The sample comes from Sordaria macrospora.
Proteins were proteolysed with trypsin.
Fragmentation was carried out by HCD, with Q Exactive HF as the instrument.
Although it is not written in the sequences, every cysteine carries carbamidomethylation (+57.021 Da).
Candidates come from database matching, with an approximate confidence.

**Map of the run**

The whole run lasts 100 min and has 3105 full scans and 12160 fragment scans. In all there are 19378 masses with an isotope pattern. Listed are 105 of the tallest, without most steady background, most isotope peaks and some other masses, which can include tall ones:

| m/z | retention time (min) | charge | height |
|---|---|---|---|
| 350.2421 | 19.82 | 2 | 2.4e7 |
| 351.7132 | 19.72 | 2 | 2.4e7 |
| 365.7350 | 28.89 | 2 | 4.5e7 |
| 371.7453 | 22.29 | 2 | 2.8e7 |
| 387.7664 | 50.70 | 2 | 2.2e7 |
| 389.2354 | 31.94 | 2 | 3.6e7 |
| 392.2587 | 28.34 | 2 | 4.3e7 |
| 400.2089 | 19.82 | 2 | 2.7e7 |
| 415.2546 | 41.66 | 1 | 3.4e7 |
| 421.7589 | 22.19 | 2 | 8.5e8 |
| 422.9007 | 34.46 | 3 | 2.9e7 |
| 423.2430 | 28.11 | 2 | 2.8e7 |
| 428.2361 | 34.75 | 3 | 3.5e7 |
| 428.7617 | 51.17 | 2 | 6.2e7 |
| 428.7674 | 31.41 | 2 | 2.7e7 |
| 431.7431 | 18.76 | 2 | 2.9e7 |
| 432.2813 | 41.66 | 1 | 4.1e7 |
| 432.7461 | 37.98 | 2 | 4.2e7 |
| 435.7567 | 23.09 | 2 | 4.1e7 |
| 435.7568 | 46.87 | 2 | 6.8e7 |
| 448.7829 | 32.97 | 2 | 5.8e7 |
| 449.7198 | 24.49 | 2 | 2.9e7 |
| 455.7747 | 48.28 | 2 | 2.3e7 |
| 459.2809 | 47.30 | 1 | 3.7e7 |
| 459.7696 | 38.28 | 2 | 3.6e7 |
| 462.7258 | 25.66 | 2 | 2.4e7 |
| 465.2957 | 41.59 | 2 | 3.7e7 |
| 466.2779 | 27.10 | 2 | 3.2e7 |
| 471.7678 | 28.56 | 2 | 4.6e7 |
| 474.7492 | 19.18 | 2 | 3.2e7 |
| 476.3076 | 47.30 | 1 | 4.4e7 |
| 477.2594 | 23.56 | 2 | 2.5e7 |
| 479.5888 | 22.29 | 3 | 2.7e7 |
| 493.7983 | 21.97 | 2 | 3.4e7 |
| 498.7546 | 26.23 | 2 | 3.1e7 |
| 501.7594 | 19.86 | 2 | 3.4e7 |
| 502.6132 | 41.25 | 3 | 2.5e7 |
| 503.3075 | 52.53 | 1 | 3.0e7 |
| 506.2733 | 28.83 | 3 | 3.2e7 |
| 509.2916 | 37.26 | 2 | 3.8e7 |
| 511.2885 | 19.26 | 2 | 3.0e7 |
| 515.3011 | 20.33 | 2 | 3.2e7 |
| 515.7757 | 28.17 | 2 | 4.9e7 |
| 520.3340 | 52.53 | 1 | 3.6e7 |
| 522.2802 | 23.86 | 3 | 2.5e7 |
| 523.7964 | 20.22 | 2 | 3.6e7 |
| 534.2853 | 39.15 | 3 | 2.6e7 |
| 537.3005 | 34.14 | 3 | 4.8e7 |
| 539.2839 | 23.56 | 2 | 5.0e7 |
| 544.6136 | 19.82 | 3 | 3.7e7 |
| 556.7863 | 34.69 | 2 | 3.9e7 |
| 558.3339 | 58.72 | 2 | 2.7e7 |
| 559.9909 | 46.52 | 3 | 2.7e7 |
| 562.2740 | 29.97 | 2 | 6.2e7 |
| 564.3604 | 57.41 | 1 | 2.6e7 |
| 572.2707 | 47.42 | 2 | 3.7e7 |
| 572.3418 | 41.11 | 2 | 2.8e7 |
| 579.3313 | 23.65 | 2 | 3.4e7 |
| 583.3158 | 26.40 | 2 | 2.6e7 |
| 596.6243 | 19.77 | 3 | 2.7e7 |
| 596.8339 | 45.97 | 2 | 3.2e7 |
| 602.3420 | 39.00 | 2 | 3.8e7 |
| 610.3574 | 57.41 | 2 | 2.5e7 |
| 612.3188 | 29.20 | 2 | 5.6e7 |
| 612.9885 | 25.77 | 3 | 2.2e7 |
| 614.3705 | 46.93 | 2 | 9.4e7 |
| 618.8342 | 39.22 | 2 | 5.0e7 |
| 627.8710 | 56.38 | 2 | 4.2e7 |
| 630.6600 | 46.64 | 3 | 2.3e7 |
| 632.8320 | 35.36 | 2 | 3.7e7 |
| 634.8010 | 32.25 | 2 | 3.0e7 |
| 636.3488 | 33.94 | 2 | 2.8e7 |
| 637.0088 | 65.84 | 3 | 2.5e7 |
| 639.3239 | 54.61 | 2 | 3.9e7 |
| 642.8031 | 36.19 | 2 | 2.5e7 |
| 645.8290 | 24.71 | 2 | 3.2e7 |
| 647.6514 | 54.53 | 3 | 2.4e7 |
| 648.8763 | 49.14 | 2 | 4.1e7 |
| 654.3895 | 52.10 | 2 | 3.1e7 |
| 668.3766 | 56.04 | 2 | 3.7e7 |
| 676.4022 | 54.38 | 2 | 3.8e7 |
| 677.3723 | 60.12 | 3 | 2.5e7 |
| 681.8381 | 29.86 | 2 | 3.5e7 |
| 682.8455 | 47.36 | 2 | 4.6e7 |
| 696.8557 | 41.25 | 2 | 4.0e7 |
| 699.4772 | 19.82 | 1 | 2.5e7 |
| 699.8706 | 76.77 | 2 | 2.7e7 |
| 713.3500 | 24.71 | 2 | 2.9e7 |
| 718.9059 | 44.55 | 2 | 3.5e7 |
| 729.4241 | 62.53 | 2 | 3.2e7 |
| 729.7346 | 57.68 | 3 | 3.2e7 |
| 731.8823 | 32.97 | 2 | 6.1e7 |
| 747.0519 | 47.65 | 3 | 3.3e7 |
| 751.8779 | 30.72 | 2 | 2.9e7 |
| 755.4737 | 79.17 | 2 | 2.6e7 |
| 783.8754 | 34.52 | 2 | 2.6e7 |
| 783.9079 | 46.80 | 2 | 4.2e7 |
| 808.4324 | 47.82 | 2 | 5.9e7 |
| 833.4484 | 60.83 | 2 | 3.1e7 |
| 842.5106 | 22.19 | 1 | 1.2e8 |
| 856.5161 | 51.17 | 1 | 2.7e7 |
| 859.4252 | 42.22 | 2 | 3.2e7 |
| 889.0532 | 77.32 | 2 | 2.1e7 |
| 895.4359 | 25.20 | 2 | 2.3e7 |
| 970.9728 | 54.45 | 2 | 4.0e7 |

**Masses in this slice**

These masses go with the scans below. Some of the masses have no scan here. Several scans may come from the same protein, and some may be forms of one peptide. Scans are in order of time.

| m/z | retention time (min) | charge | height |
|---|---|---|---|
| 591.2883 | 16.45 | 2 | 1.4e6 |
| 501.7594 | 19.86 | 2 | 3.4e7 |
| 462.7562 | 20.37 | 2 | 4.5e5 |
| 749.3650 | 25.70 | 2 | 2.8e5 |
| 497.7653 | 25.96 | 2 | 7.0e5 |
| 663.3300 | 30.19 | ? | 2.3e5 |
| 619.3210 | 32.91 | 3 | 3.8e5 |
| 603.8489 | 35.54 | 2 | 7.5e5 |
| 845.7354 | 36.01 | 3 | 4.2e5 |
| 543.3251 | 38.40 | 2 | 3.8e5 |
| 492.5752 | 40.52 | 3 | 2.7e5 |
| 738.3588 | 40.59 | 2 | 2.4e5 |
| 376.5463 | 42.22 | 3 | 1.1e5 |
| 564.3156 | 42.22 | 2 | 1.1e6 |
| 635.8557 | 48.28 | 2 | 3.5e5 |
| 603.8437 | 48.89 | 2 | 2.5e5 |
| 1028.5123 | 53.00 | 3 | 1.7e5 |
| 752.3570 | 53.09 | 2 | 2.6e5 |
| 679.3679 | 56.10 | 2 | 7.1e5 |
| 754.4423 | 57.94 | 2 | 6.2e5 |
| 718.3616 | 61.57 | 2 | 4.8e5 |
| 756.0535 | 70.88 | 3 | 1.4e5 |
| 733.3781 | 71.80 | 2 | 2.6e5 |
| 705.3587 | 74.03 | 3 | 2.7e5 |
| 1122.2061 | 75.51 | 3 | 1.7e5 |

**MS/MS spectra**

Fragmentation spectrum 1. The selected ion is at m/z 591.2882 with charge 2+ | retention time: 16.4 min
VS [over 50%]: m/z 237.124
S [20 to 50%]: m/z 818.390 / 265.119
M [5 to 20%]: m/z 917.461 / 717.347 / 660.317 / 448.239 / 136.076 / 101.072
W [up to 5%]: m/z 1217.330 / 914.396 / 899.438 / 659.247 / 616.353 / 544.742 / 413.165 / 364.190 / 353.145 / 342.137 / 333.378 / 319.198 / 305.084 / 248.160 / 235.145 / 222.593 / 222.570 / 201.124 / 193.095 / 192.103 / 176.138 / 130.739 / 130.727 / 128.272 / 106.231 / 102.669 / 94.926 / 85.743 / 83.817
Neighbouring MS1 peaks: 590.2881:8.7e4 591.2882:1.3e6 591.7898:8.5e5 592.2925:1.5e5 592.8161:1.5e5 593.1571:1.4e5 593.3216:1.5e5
Top hit: TYVTGPDEATK
Certainty: 0.99
Peak labels: 136.08 is Y immonium | 201.12 is internal VT | 237.12 is a2 | 248.16 is y2 | 265.12 is b2 | 319.20 is y3 | 364.19 is b3 | 413.17 is internal PDEA | 448.24 is y4 | 660.32 is y6 | 717.35 is y7 | 818.39 is y8 | 899.44 is y9-H2O | 917.46 is y9

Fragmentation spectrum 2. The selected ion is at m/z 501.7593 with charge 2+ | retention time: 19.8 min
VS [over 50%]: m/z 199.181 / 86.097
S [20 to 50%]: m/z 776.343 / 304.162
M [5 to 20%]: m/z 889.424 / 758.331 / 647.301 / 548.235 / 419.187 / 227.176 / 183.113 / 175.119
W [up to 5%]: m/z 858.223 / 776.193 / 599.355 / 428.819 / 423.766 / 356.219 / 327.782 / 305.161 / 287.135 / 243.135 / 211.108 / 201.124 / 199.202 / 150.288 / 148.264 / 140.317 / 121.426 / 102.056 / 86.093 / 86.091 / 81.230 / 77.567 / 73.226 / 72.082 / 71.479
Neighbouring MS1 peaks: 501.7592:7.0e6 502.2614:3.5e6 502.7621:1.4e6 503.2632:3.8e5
Top hit: LLEM[Oxidation]PPMR
Certainty: 0.50
Not ruled out: LLEMPPM[Oxidation]R (0.45)
Same sequence; the site is what is uncertain.
Peak labels (best match): 86.10 is L/I immonium | 102.06 is E immonium | 175.12 is y1 | 199.18 is a2 | 227.18 is b2 | 243.14 is internal LE | 356.22 is b3 | 647.30 is y5 | 758.33 is y6-H2O | 776.34 is y6 | 889.42 is y7

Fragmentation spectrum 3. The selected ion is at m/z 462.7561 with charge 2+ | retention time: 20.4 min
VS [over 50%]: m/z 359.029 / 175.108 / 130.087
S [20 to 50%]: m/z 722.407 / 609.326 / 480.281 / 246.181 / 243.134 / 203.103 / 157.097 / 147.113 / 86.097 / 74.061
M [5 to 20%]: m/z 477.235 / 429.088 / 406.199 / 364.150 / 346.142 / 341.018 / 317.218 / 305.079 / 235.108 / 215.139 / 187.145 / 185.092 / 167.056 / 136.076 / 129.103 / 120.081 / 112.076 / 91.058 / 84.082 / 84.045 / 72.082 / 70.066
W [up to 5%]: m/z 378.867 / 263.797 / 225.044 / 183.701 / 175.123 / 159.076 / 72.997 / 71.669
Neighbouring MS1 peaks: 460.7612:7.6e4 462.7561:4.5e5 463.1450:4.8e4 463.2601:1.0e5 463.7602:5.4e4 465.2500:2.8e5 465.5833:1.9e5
Top hit: TTLEYAVK
Certainty: 0.99
Peak labels: 72.08 is V immonium | 74.06 is a1 | 84.05 is E-H2O immonium | 84.08 is K-NH3 immonium | 86.10 is L/I immonium | 129.10 is y1-H2O | 130.09 is y1-NH3 | 136.08 is Y immonium | 147.11 is y1 | 175.11 is a2 | 185.09 is b2-H2O | 187.15 is internal TL-CO | 203.10 is b2 | 215.14 is internal TL | 235.11 is internal YA | 243.13 is internal LE | 246.18 is y2 | 317.22 is y3 | 346.14 is internal EYA-H2O | 364.15 is internal EYA | 406.20 is internal LEY | 477.24 is internal LEYA | 480.28 is y4 | 609.33 is y5 | 722.41 is y6

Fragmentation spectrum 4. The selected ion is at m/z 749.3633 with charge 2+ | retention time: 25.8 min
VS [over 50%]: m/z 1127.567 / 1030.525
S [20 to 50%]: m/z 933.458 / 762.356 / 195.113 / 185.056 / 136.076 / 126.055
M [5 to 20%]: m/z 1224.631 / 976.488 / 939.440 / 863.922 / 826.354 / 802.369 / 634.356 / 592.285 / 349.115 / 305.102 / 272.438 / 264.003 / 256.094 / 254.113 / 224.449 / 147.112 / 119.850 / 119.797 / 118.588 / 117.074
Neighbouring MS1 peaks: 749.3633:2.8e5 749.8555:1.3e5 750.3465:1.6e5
Top hit: DSAPPPPDSPNYIK
Certainty: 0.90
Peak labels: 136.08 is Y immonium | 147.11 is y1 | 185.06 is b2-H2O | 195.11 is internal PP | 256.09 is b3-H2O | 634.36 is y5 | 933.46 is y8 | 1030.53 is y9 | 1127.57 is y10 | 1224.63 is y11

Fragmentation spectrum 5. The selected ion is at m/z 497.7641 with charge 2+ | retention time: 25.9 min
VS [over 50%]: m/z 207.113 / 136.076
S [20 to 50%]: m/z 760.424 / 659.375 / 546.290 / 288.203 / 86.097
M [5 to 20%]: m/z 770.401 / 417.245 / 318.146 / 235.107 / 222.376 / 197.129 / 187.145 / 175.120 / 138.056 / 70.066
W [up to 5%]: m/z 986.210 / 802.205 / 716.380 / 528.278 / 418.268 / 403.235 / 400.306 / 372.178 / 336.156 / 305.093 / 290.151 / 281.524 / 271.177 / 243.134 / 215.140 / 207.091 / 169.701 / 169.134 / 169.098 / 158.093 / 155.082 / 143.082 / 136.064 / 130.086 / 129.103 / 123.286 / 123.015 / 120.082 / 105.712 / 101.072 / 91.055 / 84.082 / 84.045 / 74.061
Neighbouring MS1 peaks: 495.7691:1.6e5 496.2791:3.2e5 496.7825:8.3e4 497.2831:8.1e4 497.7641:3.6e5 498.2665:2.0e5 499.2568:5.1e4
Top hit: AYTIEEIR
Certainty: 0.99
Peak labels: 74.06 is T immonium | 84.05 is E-H2O immonium | 86.10 is L/I immonium | 136.08 is Y immonium | 158.09 is y1-NH3 | 175.12 is y1 | 187.15 is internal TI-CO | 197.13 is internal TI-H2O | 207.11 is a2 | 215.14 is internal TI | 235.11 is b2 | 243.13 is internal IE | 271.18 is y2-NH3 | 288.20 is y2 | 318.15 is b3-H2O | 336.16 is b3 | 372.18 is internal IEE | 417.25 is y3 | 528.28 is y4-H2O | 546.29 is y4 | 659.38 is y5 | 760.42 is y6

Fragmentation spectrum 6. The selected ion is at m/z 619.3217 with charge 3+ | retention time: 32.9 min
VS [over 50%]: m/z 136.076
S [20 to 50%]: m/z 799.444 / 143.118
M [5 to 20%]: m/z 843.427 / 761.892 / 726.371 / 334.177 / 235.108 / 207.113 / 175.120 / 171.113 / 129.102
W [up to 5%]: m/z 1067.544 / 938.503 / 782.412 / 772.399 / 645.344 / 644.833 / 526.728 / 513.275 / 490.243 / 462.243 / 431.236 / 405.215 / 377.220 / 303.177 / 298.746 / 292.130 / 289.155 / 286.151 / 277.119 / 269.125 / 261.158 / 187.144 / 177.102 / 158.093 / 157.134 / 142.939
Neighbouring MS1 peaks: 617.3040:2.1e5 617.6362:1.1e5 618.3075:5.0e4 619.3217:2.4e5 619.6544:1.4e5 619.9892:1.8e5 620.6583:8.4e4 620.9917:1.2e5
Top hit: GIYAYGFERPSAIQQR
Certainty: 0.99
Peak labels: 136.08 is Y immonium | 143.12 is a2 | 158.09 is y1-NH3 | 171.11 is b2 | 175.12 is y1 | 207.11 is internal YA-CO | 235.11 is internal YA | 277.12 is internal FE | 286.15 is y2-NH3 | 292.13 is internal AYG | 303.18 is y2 | 334.18 is b3 | 377.22 is a4 | 405.22 is b4 | 431.24 is y3 | 490.24 is internal GFER | 644.83 is y11++ | 726.37 is y12++ | 761.89 is y13++ | 782.41 is y7-NH3 | 799.44 is y7 | 843.43 is y14++ | 938.50 is y8-NH3 | 1067.54 is y9-NH3

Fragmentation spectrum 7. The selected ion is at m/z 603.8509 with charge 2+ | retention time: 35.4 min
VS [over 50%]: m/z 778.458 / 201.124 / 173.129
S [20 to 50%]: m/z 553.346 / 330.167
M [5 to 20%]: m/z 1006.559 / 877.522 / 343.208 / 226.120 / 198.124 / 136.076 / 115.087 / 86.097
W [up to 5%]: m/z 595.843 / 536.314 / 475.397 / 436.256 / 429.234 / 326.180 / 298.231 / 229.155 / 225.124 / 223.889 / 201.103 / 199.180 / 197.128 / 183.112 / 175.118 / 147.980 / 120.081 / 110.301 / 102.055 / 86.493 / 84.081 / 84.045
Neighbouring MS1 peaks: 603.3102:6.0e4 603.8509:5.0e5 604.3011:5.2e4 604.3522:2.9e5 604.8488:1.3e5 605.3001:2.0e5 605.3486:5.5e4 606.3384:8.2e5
Top hit: SLEVPQPIPAR
Certainty: 0.90
Peak labels: 84.05 is E-H2O immonium | 86.10 is L/I immonium | 102.06 is E immonium | 173.13 is a2 | 175.12 is y1 | 183.11 is b2-H2O | 197.13 is internal VP | 198.12 is internal PQ-CO | 201.12 is b2 | 226.12 is internal PQ | 326.18 is y3-NH3 | 330.17 is b3 | 343.21 is y3 | 429.23 is b4 | 436.26 is internal PQPI | 536.31 is y5-NH3 | 553.35 is y5 | 778.46 is y7 | 877.52 is y8 | 1006.56 is y9

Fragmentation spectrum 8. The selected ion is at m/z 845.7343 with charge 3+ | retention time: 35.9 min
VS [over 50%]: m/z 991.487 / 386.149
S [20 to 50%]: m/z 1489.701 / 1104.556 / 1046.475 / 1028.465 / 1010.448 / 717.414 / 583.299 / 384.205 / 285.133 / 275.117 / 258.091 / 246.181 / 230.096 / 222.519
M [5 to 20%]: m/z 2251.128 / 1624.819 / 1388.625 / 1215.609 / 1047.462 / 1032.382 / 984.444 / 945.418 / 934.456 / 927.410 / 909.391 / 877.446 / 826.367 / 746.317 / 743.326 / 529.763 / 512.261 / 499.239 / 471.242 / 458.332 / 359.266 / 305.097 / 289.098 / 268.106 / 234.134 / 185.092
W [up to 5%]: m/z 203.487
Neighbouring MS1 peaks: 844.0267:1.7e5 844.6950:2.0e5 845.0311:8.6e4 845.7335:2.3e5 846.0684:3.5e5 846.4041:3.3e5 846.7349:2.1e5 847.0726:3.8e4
Top hit: FHVQACTTTPCQLGGCGSDVIVK
Certainty: 0.99
Peak labels: 230.10 is internal PC-CO | 246.18 is y2 | 258.09 is internal PC | 285.13 is b2 | 289.10 is internal CQ | 359.27 is y3 | 384.21 is b3 | 386.15 is internal PCQ | 458.33 is y4 | 512.26 is b4 | 583.30 is b5 | 717.41 is y7 | 743.33 is b6 | 826.37 is b7-H2O | 877.45 is y8 | 927.41 is b8-H2O | 934.46 is y9 | 945.42 is b8 | 991.49 is y10 | 1028.47 is b9-H2O | 1046.48 is b9 | 1104.56 is y11 | 1215.61 is y12-NH3 | 1489.70 is y14

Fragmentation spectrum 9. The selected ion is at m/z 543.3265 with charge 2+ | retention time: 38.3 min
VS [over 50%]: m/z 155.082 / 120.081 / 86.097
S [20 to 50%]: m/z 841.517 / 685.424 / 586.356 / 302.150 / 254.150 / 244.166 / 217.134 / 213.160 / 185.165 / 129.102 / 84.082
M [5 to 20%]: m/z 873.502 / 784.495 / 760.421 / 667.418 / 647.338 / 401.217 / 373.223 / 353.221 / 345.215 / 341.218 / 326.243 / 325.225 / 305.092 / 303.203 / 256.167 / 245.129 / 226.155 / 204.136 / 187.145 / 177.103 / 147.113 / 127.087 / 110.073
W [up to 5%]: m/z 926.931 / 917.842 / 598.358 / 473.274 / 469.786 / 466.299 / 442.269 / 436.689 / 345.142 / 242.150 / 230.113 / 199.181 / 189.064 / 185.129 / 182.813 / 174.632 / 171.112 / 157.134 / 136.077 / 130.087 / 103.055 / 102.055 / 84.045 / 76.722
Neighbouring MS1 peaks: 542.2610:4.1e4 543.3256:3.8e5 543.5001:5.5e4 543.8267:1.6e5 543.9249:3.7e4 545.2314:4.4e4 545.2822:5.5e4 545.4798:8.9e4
Top hit: FPGVVIQTPK
Certainty: 0.90
Peak labels: 84.05 is Q-NH3 immonium | 84.08 is K-NH3 immonium | 86.10 is L/I immonium | 120.08 is F immonium | 127.09 is internal PG-CO | 129.10 is y1-H2O | 130.09 is y1-NH3 | 147.11 is y1 | 155.08 is internal PG | 185.17 is internal VI-CO | 213.16 is internal VI | 217.13 is a2 | 226.16 is y2-H2O | 230.11 is internal QT | 242.15 is internal IQ | 244.17 is y2 | 245.13 is b2 | 254.15 is internal PGV | 256.17 is internal GVV | 302.15 is b3 | 341.22 is internal VIQ | 345.22 is y3 | 353.22 is internal PGVV | 373.22 is a4 | 401.22 is b4 | 442.27 is internal VIQT | 469.79 is y9++ | 473.27 is y4 | 586.36 is y5 | 667.42 is y6-H2O | 685.42 is y6 | 784.50 is y7 | 841.52 is y8

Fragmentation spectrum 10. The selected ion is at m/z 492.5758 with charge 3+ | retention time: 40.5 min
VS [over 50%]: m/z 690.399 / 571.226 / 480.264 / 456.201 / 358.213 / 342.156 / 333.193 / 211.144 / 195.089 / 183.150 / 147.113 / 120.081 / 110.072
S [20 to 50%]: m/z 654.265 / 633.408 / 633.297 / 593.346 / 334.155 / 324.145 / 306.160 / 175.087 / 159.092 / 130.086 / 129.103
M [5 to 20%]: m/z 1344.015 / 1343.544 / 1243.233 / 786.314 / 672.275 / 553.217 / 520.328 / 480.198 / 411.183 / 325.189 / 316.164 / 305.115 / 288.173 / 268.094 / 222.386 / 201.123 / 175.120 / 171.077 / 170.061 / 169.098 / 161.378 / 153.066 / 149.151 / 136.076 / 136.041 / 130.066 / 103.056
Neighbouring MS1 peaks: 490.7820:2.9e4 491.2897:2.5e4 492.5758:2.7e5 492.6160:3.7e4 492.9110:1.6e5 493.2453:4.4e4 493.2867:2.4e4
Top hit: HGFNDTNPIFWK
Certainty: 0.99
Peak labels: 110.07 is H immonium | 120.08 is F immonium | 129.10 is y1-H2O | 130.09 is y1-NH3 | 147.11 is y1 | 159.09 is W immonium | 183.15 is internal PI-CO | 195.09 is b2 | 211.14 is internal PI | 306.16 is internal FW-CO | 316.16 is y2-NH3 | 324.15 is b3-H2O | 325.19 is internal NPI | 333.19 is y2 | 334.16 is internal FW | 342.16 is b3 | 358.21 is internal PIF | 456.20 is b4 | 480.26 is y3 | 553.22 is b5-H2O | 571.23 is b5 | 593.35 is y4 | 654.27 is b6-H2O | 672.28 is b6 | 690.40 is y5 | 786.31 is b7

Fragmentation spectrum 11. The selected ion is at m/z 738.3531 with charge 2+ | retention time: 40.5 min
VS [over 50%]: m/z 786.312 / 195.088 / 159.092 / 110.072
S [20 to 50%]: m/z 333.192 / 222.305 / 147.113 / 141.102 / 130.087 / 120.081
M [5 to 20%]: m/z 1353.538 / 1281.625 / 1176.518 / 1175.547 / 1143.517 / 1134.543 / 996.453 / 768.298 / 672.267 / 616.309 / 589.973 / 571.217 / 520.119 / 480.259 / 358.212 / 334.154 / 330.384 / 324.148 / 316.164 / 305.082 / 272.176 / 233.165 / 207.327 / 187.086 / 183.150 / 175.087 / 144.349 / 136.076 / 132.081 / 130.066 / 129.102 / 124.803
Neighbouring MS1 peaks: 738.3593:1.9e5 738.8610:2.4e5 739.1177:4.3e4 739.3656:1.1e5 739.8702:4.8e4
The same neutral mass as scan 10, at another charge and at about the same time. The peaks in common include that scan's b2, b5, b6, b7, y1, y2 and y3.
Top hit: HGFNDTNPIFWK
Certainty: 0.90
Peak labels: 110.07 is H immonium | 120.08 is F immonium | 129.10 is y1-H2O | 130.09 is y1-NH3 | 147.11 is y1 | 159.09 is W immonium | 195.09 is b2 | 316.16 is y2-NH3 | 324.15 is b3-H2O | 333.19 is y2 | 334.15 is internal FW | 358.21 is internal PIF | 480.26 is y3 | 571.22 is b5 | 672.27 is b6 | 768.30 is b7-H2O | 786.31 is b7 | 996.45 is b9 | 1134.54 is y9 | 1143.52 is b10 | 1281.63 is y10

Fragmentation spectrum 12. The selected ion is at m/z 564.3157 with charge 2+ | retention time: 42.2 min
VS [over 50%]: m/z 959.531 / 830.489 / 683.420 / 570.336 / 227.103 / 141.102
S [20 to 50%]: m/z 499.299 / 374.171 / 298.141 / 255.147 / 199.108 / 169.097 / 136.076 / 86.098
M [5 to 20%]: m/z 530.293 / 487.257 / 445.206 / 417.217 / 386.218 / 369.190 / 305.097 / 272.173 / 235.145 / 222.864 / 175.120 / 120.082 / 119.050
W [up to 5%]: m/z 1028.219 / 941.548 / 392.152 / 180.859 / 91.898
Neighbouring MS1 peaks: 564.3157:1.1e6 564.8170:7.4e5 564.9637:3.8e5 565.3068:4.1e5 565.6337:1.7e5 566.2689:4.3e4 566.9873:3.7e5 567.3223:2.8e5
Top hit: APEFLALNPR
Certainty: 0.99
Peak labels: 86.10 is L/I immonium | 120.08 is F immonium | 141.10 is a2 | 169.10 is b2 | 175.12 is y1 | 199.11 is internal PE-CO | 227.10 is internal PE | 255.15 is y2-NH3 | 272.17 is y2 | 298.14 is b3 | 369.19 is y3-NH3 | 374.17 is internal PEF | 386.22 is y3 | 417.22 is a4 | 445.21 is b4 | 487.26 is internal PEFL | 499.30 is y4 | 570.34 is y5 | 683.42 is y6 | 830.49 is y7 | 959.53 is y8

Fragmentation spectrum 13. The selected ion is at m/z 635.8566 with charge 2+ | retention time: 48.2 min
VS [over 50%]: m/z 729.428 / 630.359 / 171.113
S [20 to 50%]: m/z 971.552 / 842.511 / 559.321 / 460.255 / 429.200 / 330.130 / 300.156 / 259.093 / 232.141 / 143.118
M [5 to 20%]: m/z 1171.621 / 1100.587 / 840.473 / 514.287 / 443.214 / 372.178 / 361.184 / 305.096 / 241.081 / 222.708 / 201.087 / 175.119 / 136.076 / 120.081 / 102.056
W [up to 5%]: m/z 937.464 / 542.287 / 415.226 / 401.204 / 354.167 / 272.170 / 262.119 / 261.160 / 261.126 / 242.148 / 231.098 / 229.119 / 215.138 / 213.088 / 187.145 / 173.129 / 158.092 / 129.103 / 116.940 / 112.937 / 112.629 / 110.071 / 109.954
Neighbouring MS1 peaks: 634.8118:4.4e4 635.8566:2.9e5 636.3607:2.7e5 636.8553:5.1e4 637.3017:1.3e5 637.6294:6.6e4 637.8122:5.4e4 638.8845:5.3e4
Top hit: VAEEIVAVVEGR
Certainty: 0.99
Peak labels: 102.06 is E immonium | 143.12 is a2 | 158.09 is y1-NH3 | 171.11 is b2 | 175.12 is y1 | 201.09 is internal AE | 229.12 is internal VE | 231.10 is internal EE-CO | 232.14 is y2 | 241.08 is internal EE-H2O | 259.09 is internal EE | 300.16 is b3 | 330.13 is internal AEE | 354.17 is internal EEI-H2O | 361.18 is y3 | 372.18 is internal EEI | 401.20 is a4 | 429.20 is b4 | 443.21 is internal AEEI | 460.26 is y4 | 514.29 is a5 | 542.29 is b5 | 559.32 is y5 | 630.36 is y6 | 729.43 is y7 | 842.51 is y8 | 971.55 is y9 | 1100.59 is y10 | 1171.62 is y11

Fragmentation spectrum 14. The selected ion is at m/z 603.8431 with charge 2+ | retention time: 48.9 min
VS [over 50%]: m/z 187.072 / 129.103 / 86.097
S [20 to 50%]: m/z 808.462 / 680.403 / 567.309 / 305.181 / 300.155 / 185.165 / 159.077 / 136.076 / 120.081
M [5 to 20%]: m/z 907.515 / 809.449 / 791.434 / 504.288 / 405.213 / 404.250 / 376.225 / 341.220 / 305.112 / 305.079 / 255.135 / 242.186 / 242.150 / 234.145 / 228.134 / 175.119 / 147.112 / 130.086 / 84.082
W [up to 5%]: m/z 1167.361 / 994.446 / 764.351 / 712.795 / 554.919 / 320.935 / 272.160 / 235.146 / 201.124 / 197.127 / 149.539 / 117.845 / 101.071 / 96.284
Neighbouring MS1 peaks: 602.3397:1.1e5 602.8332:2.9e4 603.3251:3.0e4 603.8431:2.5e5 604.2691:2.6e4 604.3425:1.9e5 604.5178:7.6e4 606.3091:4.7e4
Top hit: DALVQLYVASK
Certainty: 0.99
Peak labels: 84.08 is K-NH3 immonium | 86.10 is L/I immonium | 101.07 is Q immonium | 129.10 is y1-H2O | 130.09 is y1-NH3 | 136.08 is Y immonium | 147.11 is y1 | 159.08 is a2 | 187.07 is b2 | 228.13 is internal VQ | 234.15 is y2 | 242.15 is internal QL | 272.16 is a3 | 300.16 is b3 | 305.18 is y3 | 341.22 is internal LVQ | 376.23 is internal LYV | 404.25 is y4 | 405.21 is internal QLY | 567.31 is y5 | 680.40 is y6 | 791.43 is y7-NH3 | 808.46 is y7 | 907.52 is y8

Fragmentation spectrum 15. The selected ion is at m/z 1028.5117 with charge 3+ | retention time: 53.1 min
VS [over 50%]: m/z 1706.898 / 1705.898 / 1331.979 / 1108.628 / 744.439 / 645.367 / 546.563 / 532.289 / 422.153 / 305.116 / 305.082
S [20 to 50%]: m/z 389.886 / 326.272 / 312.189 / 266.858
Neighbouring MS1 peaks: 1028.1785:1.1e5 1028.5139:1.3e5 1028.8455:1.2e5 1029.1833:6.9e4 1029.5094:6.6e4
Top hit: NAQTICNFINNSPGGTEGVNLHVIAQGTR with an M+1 precursor
Certainty: 0.45
Peak labels: 422.15 is internal CNF | 532.29 is y5 | 645.37 is y6 | 744.44 is y7 | 1108.63 is y10 | 1705.90 is y17 | 1706.90 is y17 isotope

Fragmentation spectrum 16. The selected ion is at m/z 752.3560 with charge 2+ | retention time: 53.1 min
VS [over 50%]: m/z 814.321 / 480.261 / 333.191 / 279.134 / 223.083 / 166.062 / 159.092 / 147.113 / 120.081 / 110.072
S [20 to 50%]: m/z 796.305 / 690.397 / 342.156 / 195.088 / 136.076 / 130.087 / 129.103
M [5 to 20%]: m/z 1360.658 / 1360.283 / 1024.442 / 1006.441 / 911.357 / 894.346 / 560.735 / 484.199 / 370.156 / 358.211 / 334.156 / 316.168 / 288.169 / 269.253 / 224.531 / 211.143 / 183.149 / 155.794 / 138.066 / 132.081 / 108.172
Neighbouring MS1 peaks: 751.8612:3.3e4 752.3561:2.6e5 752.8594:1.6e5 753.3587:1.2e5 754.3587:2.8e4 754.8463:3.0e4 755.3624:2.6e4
Compared with scan 10, the neutral mass is about 27.99 Da heavier. Recurring here: that scan's y1, y2, y3 and y5. Moved by the same mass: scan 10's b2 to 223.08, b3 to 370.16, b4 to 484.20, b7 to 814.32.
Top hit: [Formyl]-HGFNDTNPIFWK
Certainty: 0.85
Peak labels: 110.07 is H immonium | 120.08 is F immonium | 129.10 is y1-H2O | 130.09 is y1-NH3 | 138.07 is a1 | 147.11 is y1 | 159.09 is W immonium | 166.06 is b1 | 183.15 is internal PI-CO | 195.09 is a2 | 211.14 is internal PI | 223.08 is b2 | 316.17 is y2-NH3 | 333.19 is y2 | 334.16 is internal FW | 342.16 is a3 | 358.21 is internal PIF | 370.16 is b3 | 480.26 is y3 | 484.20 is b4 | 690.40 is y5 | 796.31 is b7-H2O | 814.32 is b7 | 894.35 is b8-NH3 | 911.36 is b8 | 1006.44 is b9-H2O | 1024.44 is b9

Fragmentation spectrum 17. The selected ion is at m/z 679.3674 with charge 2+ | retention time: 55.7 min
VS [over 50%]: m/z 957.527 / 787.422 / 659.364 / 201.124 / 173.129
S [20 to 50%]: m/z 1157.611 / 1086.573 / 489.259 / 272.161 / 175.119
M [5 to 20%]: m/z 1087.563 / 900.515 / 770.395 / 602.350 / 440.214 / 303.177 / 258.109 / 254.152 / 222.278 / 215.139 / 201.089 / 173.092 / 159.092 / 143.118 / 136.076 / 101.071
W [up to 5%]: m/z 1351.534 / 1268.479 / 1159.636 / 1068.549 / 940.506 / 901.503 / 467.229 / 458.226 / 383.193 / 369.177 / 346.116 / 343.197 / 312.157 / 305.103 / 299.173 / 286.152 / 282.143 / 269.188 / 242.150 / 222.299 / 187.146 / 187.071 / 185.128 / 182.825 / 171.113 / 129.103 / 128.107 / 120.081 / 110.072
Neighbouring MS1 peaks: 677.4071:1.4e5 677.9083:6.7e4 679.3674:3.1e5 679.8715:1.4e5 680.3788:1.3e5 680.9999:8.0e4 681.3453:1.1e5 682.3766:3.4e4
Top hit: SLAEGLQGLWQR
Certainty: 0.99
Peak labels: 101.07 is Q immonium | 143.12 is internal GL-CO | 159.09 is W immonium | 171.11 is internal GL | 173.09 is internal AE-CO | 173.13 is a2 | 175.12 is y1 | 185.13 is internal LA | 187.07 is internal EG | 201.09 is internal AE | 201.12 is b2 | 242.15 is internal LQ | 254.15 is b3-H2O | 258.11 is internal AEG | 272.16 is b3 | 286.15 is y2-NH3 | 299.17 is internal GLQ | 303.18 is y2 | 383.19 is b4-H2O | 440.21 is b5-H2O | 458.23 is b5 | 489.26 is y3 | 602.35 is y4 | 659.36 is y5 | 770.40 is y6-NH3 | 787.42 is y6 | 900.52 is y7 | 940.51 is y8-NH3 | 957.53 is y8 | 1068.55 is y9-H2O | 1086.57 is y9 | 1157.61 is y10

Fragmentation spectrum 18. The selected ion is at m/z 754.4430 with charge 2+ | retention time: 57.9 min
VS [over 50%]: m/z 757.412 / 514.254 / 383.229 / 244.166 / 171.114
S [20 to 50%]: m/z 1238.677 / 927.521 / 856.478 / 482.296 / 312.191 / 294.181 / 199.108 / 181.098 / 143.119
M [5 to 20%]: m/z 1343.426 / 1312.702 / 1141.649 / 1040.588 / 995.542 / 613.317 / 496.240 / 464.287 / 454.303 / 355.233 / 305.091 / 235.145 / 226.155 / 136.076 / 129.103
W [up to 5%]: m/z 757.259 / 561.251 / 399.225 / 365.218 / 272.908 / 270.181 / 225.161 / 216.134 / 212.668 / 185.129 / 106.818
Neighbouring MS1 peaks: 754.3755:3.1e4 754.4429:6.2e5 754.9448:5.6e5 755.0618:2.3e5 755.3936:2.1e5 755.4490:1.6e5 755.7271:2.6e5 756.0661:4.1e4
Top hit: GLVPTLAVPTVTDPK
Certainty: 0.99
Peak labels: 129.10 is y1-H2O | 143.12 is a2 | 171.11 is b2 | 181.10 is internal PT-H2O | 185.13 is internal LA | 199.11 is internal PT | 226.16 is y2-H2O | 244.17 is y2 | 270.18 is b3 | 294.18 is internal PTL-H2O | 312.19 is internal PTL | 383.23 is internal PTLA | 399.23 is internal PTVT | 482.30 is internal PTLAV | 514.25 is internal PTVTD | 757.41 is y7 | 856.48 is y8 | 927.52 is y9 | 1040.59 is y10 | 1141.65 is y11

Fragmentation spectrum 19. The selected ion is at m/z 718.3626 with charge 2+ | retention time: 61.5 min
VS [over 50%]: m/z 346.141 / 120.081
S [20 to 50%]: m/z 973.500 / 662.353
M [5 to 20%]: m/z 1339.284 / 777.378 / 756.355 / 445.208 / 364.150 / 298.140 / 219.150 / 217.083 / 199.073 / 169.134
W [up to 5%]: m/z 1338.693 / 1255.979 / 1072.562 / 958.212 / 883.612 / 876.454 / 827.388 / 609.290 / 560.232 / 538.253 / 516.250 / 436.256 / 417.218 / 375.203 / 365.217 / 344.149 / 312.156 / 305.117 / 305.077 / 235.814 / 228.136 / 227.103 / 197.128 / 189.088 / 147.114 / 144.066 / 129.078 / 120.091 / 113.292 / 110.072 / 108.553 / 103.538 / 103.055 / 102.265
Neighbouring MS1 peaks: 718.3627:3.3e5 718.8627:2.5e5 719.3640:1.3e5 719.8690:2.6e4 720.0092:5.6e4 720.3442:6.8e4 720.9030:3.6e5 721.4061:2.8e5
Top hit: DTFVPVDPEAFAK
Certainty: 0.99
Peak labels: 120.08 is F immonium | 147.11 is y1 | 169.13 is internal VP-CO | 189.09 is a2 | 197.13 is internal VP | 199.07 is b2-H2O | 217.08 is b2 | 227.10 is internal PE | 298.14 is internal PEA | 312.16 is internal PVD | 346.14 is b3-H2O | 364.15 is b3 | 365.22 is y3 | 436.26 is y4 | 445.21 is b4-H2O | 516.25 is internal PEAFA | 538.25 is internal PVDPE | 609.29 is internal PVDPEA | 662.35 is y6 | 756.36 is b7-H2O | 777.38 is y7 | 876.45 is y8 | 973.50 is y9 | 1072.56 is y10

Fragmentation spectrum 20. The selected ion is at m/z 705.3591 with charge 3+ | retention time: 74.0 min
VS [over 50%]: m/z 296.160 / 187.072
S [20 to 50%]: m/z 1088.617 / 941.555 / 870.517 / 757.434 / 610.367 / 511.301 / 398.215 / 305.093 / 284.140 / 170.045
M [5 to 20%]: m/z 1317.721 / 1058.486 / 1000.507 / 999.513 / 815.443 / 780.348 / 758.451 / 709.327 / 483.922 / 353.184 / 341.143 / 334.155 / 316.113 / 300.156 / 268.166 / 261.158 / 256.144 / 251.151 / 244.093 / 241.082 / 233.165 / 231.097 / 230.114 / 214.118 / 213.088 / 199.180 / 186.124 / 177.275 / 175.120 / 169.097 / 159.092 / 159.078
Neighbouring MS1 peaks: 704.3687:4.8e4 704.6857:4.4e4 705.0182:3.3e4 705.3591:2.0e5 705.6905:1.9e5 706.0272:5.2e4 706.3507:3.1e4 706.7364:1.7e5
Top hit: [Gln->pyro-Glu]-QALGEGEETQFAIFVLHNK
Certainty: 0.99
Peak labels: 159.08 is internal GE-CO | 187.07 is internal GE | 213.09 is internal ET-H2O | 230.11 is internal TQ | 231.10 is internal ET | 244.09 is internal GEG | 251.15 is internal LH | 261.16 is y2 | 268.17 is a3 | 296.16 is b3 | 300.16 is internal LGE | 316.11 is internal EGE | 353.18 is b4 | 398.22 is y3 | 511.30 is y4 | 610.37 is y5 | 757.43 is y6 | 870.52 is y7 | 941.56 is y8 | 1088.62 is y9 | 1317.72 is y11

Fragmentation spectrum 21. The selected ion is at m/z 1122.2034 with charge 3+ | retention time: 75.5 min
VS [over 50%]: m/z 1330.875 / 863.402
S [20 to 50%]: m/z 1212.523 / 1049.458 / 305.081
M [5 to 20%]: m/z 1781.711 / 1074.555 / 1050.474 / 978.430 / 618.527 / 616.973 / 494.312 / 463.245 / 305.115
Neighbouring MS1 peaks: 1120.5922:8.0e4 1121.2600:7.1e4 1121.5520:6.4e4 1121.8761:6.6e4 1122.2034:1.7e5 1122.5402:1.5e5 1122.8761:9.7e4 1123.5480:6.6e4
Top hit: EVKPLYESLVLCEYLDEAYADPNQYGER with an M+1 precursor
Certainty: 0.60
Peak labels: 863.40 is y7 | 978.43 is y8 | 1049.46 is y9 | 1212.52 is y10

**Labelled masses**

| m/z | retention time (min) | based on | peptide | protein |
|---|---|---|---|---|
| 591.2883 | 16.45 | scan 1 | TYVTGPDEATK | Dienelactone hydrolase domain-containing protein (A0A8S9A2Q1) |
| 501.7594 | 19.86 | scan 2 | LLEM[Oxidation]PPMR (site uncertain) | Uncharacterized protein (A0A8S8ZZ89) |
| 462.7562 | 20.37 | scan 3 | TTLEYAVK | Uncharacterized protein (A0A8S9A4U6) |
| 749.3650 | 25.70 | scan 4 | DSAPPPPDSPNYIK | Uncharacterized protein (A0A8S8ZLB7) |
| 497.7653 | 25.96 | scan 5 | AYTIEEIR | Glutathione S-transferase (A0A8S8ZHI3) |
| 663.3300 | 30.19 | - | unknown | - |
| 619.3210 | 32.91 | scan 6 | GIYAYGFERPSAIQQR | ATP-dependent RNA helicase eIF4A (A0A8S8ZRD4) |
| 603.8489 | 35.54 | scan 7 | SLEVPQPIPAR | Small ribosomal subunit protein uS7m (A0A8S8ZLS5) |
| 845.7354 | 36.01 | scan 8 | FHVQACTTTPCQLGGCGSDVIVK | Uncharacterized protein (A0A8S8ZZ89) |
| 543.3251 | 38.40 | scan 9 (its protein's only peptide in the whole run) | FPGVVIQTPK | DSBA-like thioredoxin domain-containing protein (A0A8S8ZSL3) (rests on one peptide) |
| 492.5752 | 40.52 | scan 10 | HGFNDTNPIFWK | Proteasome subunit beta (A0A8S8ZVE2) |
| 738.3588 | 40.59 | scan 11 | HGFNDTNPIFWK | Proteasome subunit beta (A0A8S8ZVE2) |
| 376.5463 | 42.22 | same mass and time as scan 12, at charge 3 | APEFLALNPR | Glutathione S-transferase (A0A8S8ZHI3) |
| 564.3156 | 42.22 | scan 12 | APEFLALNPR | Glutathione S-transferase (A0A8S8ZHI3) |
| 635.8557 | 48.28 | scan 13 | VAEEIVAVVEGR | Small ribosomal subunit protein uS7m (A0A8S8ZLS5) |
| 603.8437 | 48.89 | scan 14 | DALVQLYVASK | Uncharacterized protein (A0A8S8ZLB7) |
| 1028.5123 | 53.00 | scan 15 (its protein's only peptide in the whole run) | NAQTICNFINNSPGGTEGVNLHVIAQGTR with an M+1 precursor (only a guess) | RFA2 protein (A0A8S9A6W6), if the peptide is right (rests on one peptide) |
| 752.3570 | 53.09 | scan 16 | [Formyl]-HGFNDTNPIFWK | Proteasome subunit beta (A0A8S8ZVE2) |
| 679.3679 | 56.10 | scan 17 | SLAEGLQGLWQR | Uncharacterized protein (A0A8S8ZLB7) |
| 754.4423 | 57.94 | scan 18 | GLVPTLAVPTVTDPK | Glutathione S-transferase (A0A8S8ZHI3) |
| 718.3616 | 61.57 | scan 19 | DTFVPVDPEAFAK | Uncharacterized protein (A0A8S8ZLB7) |
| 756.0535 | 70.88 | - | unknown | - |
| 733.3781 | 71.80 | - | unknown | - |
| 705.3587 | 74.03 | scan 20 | [Gln->pyro-Glu]-QALGEGEETQFAIFVLHNK | Uncharacterized protein (A0A8S9A4U6) |
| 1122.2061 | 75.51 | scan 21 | EVKPLYESLVLCEYLDEAYADPNQYGER with an M+1 precursor (uncertain) | Glutathione S-transferase (A0A8S8ZHI3), if the peptide is right |

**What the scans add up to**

- Scans 2 and 8: 2 peptides of Uncharacterized protein (SMACR_03237, A0A8S8ZZ89). These scans cover residues 113-120 and 139-161 of its 264 residues.
- Scans 3 and 20: 2 peptides of Uncharacterized protein (SMACR_03263, A0A8S9A4U6). These scans cover residues 116-123 and 134-152 of its 210 residues.
- Scans 4, 14, 17 and 19: 4 peptides of Uncharacterized protein (SMACR_05815, A0A8S8ZLB7). These scans cover residues 48-61, 115-126, 171-183 and 204-214 of its 297 residues.
- Scans 5, 12 and 18: 3 peptides of Glutathione S-transferase (SMACR_01241, A0A8S8ZHI3). These scans cover residues 115-139 and 211-218 of its 342 residues. Scan 21 may belong here too.
- Scans 7 and 13: 2 peptides of Small ribosomal subunit protein uS7m (SMACR_03441, A0A8S8ZLS5). These scans cover residues 220-230 and 261-272 of its 305 residues.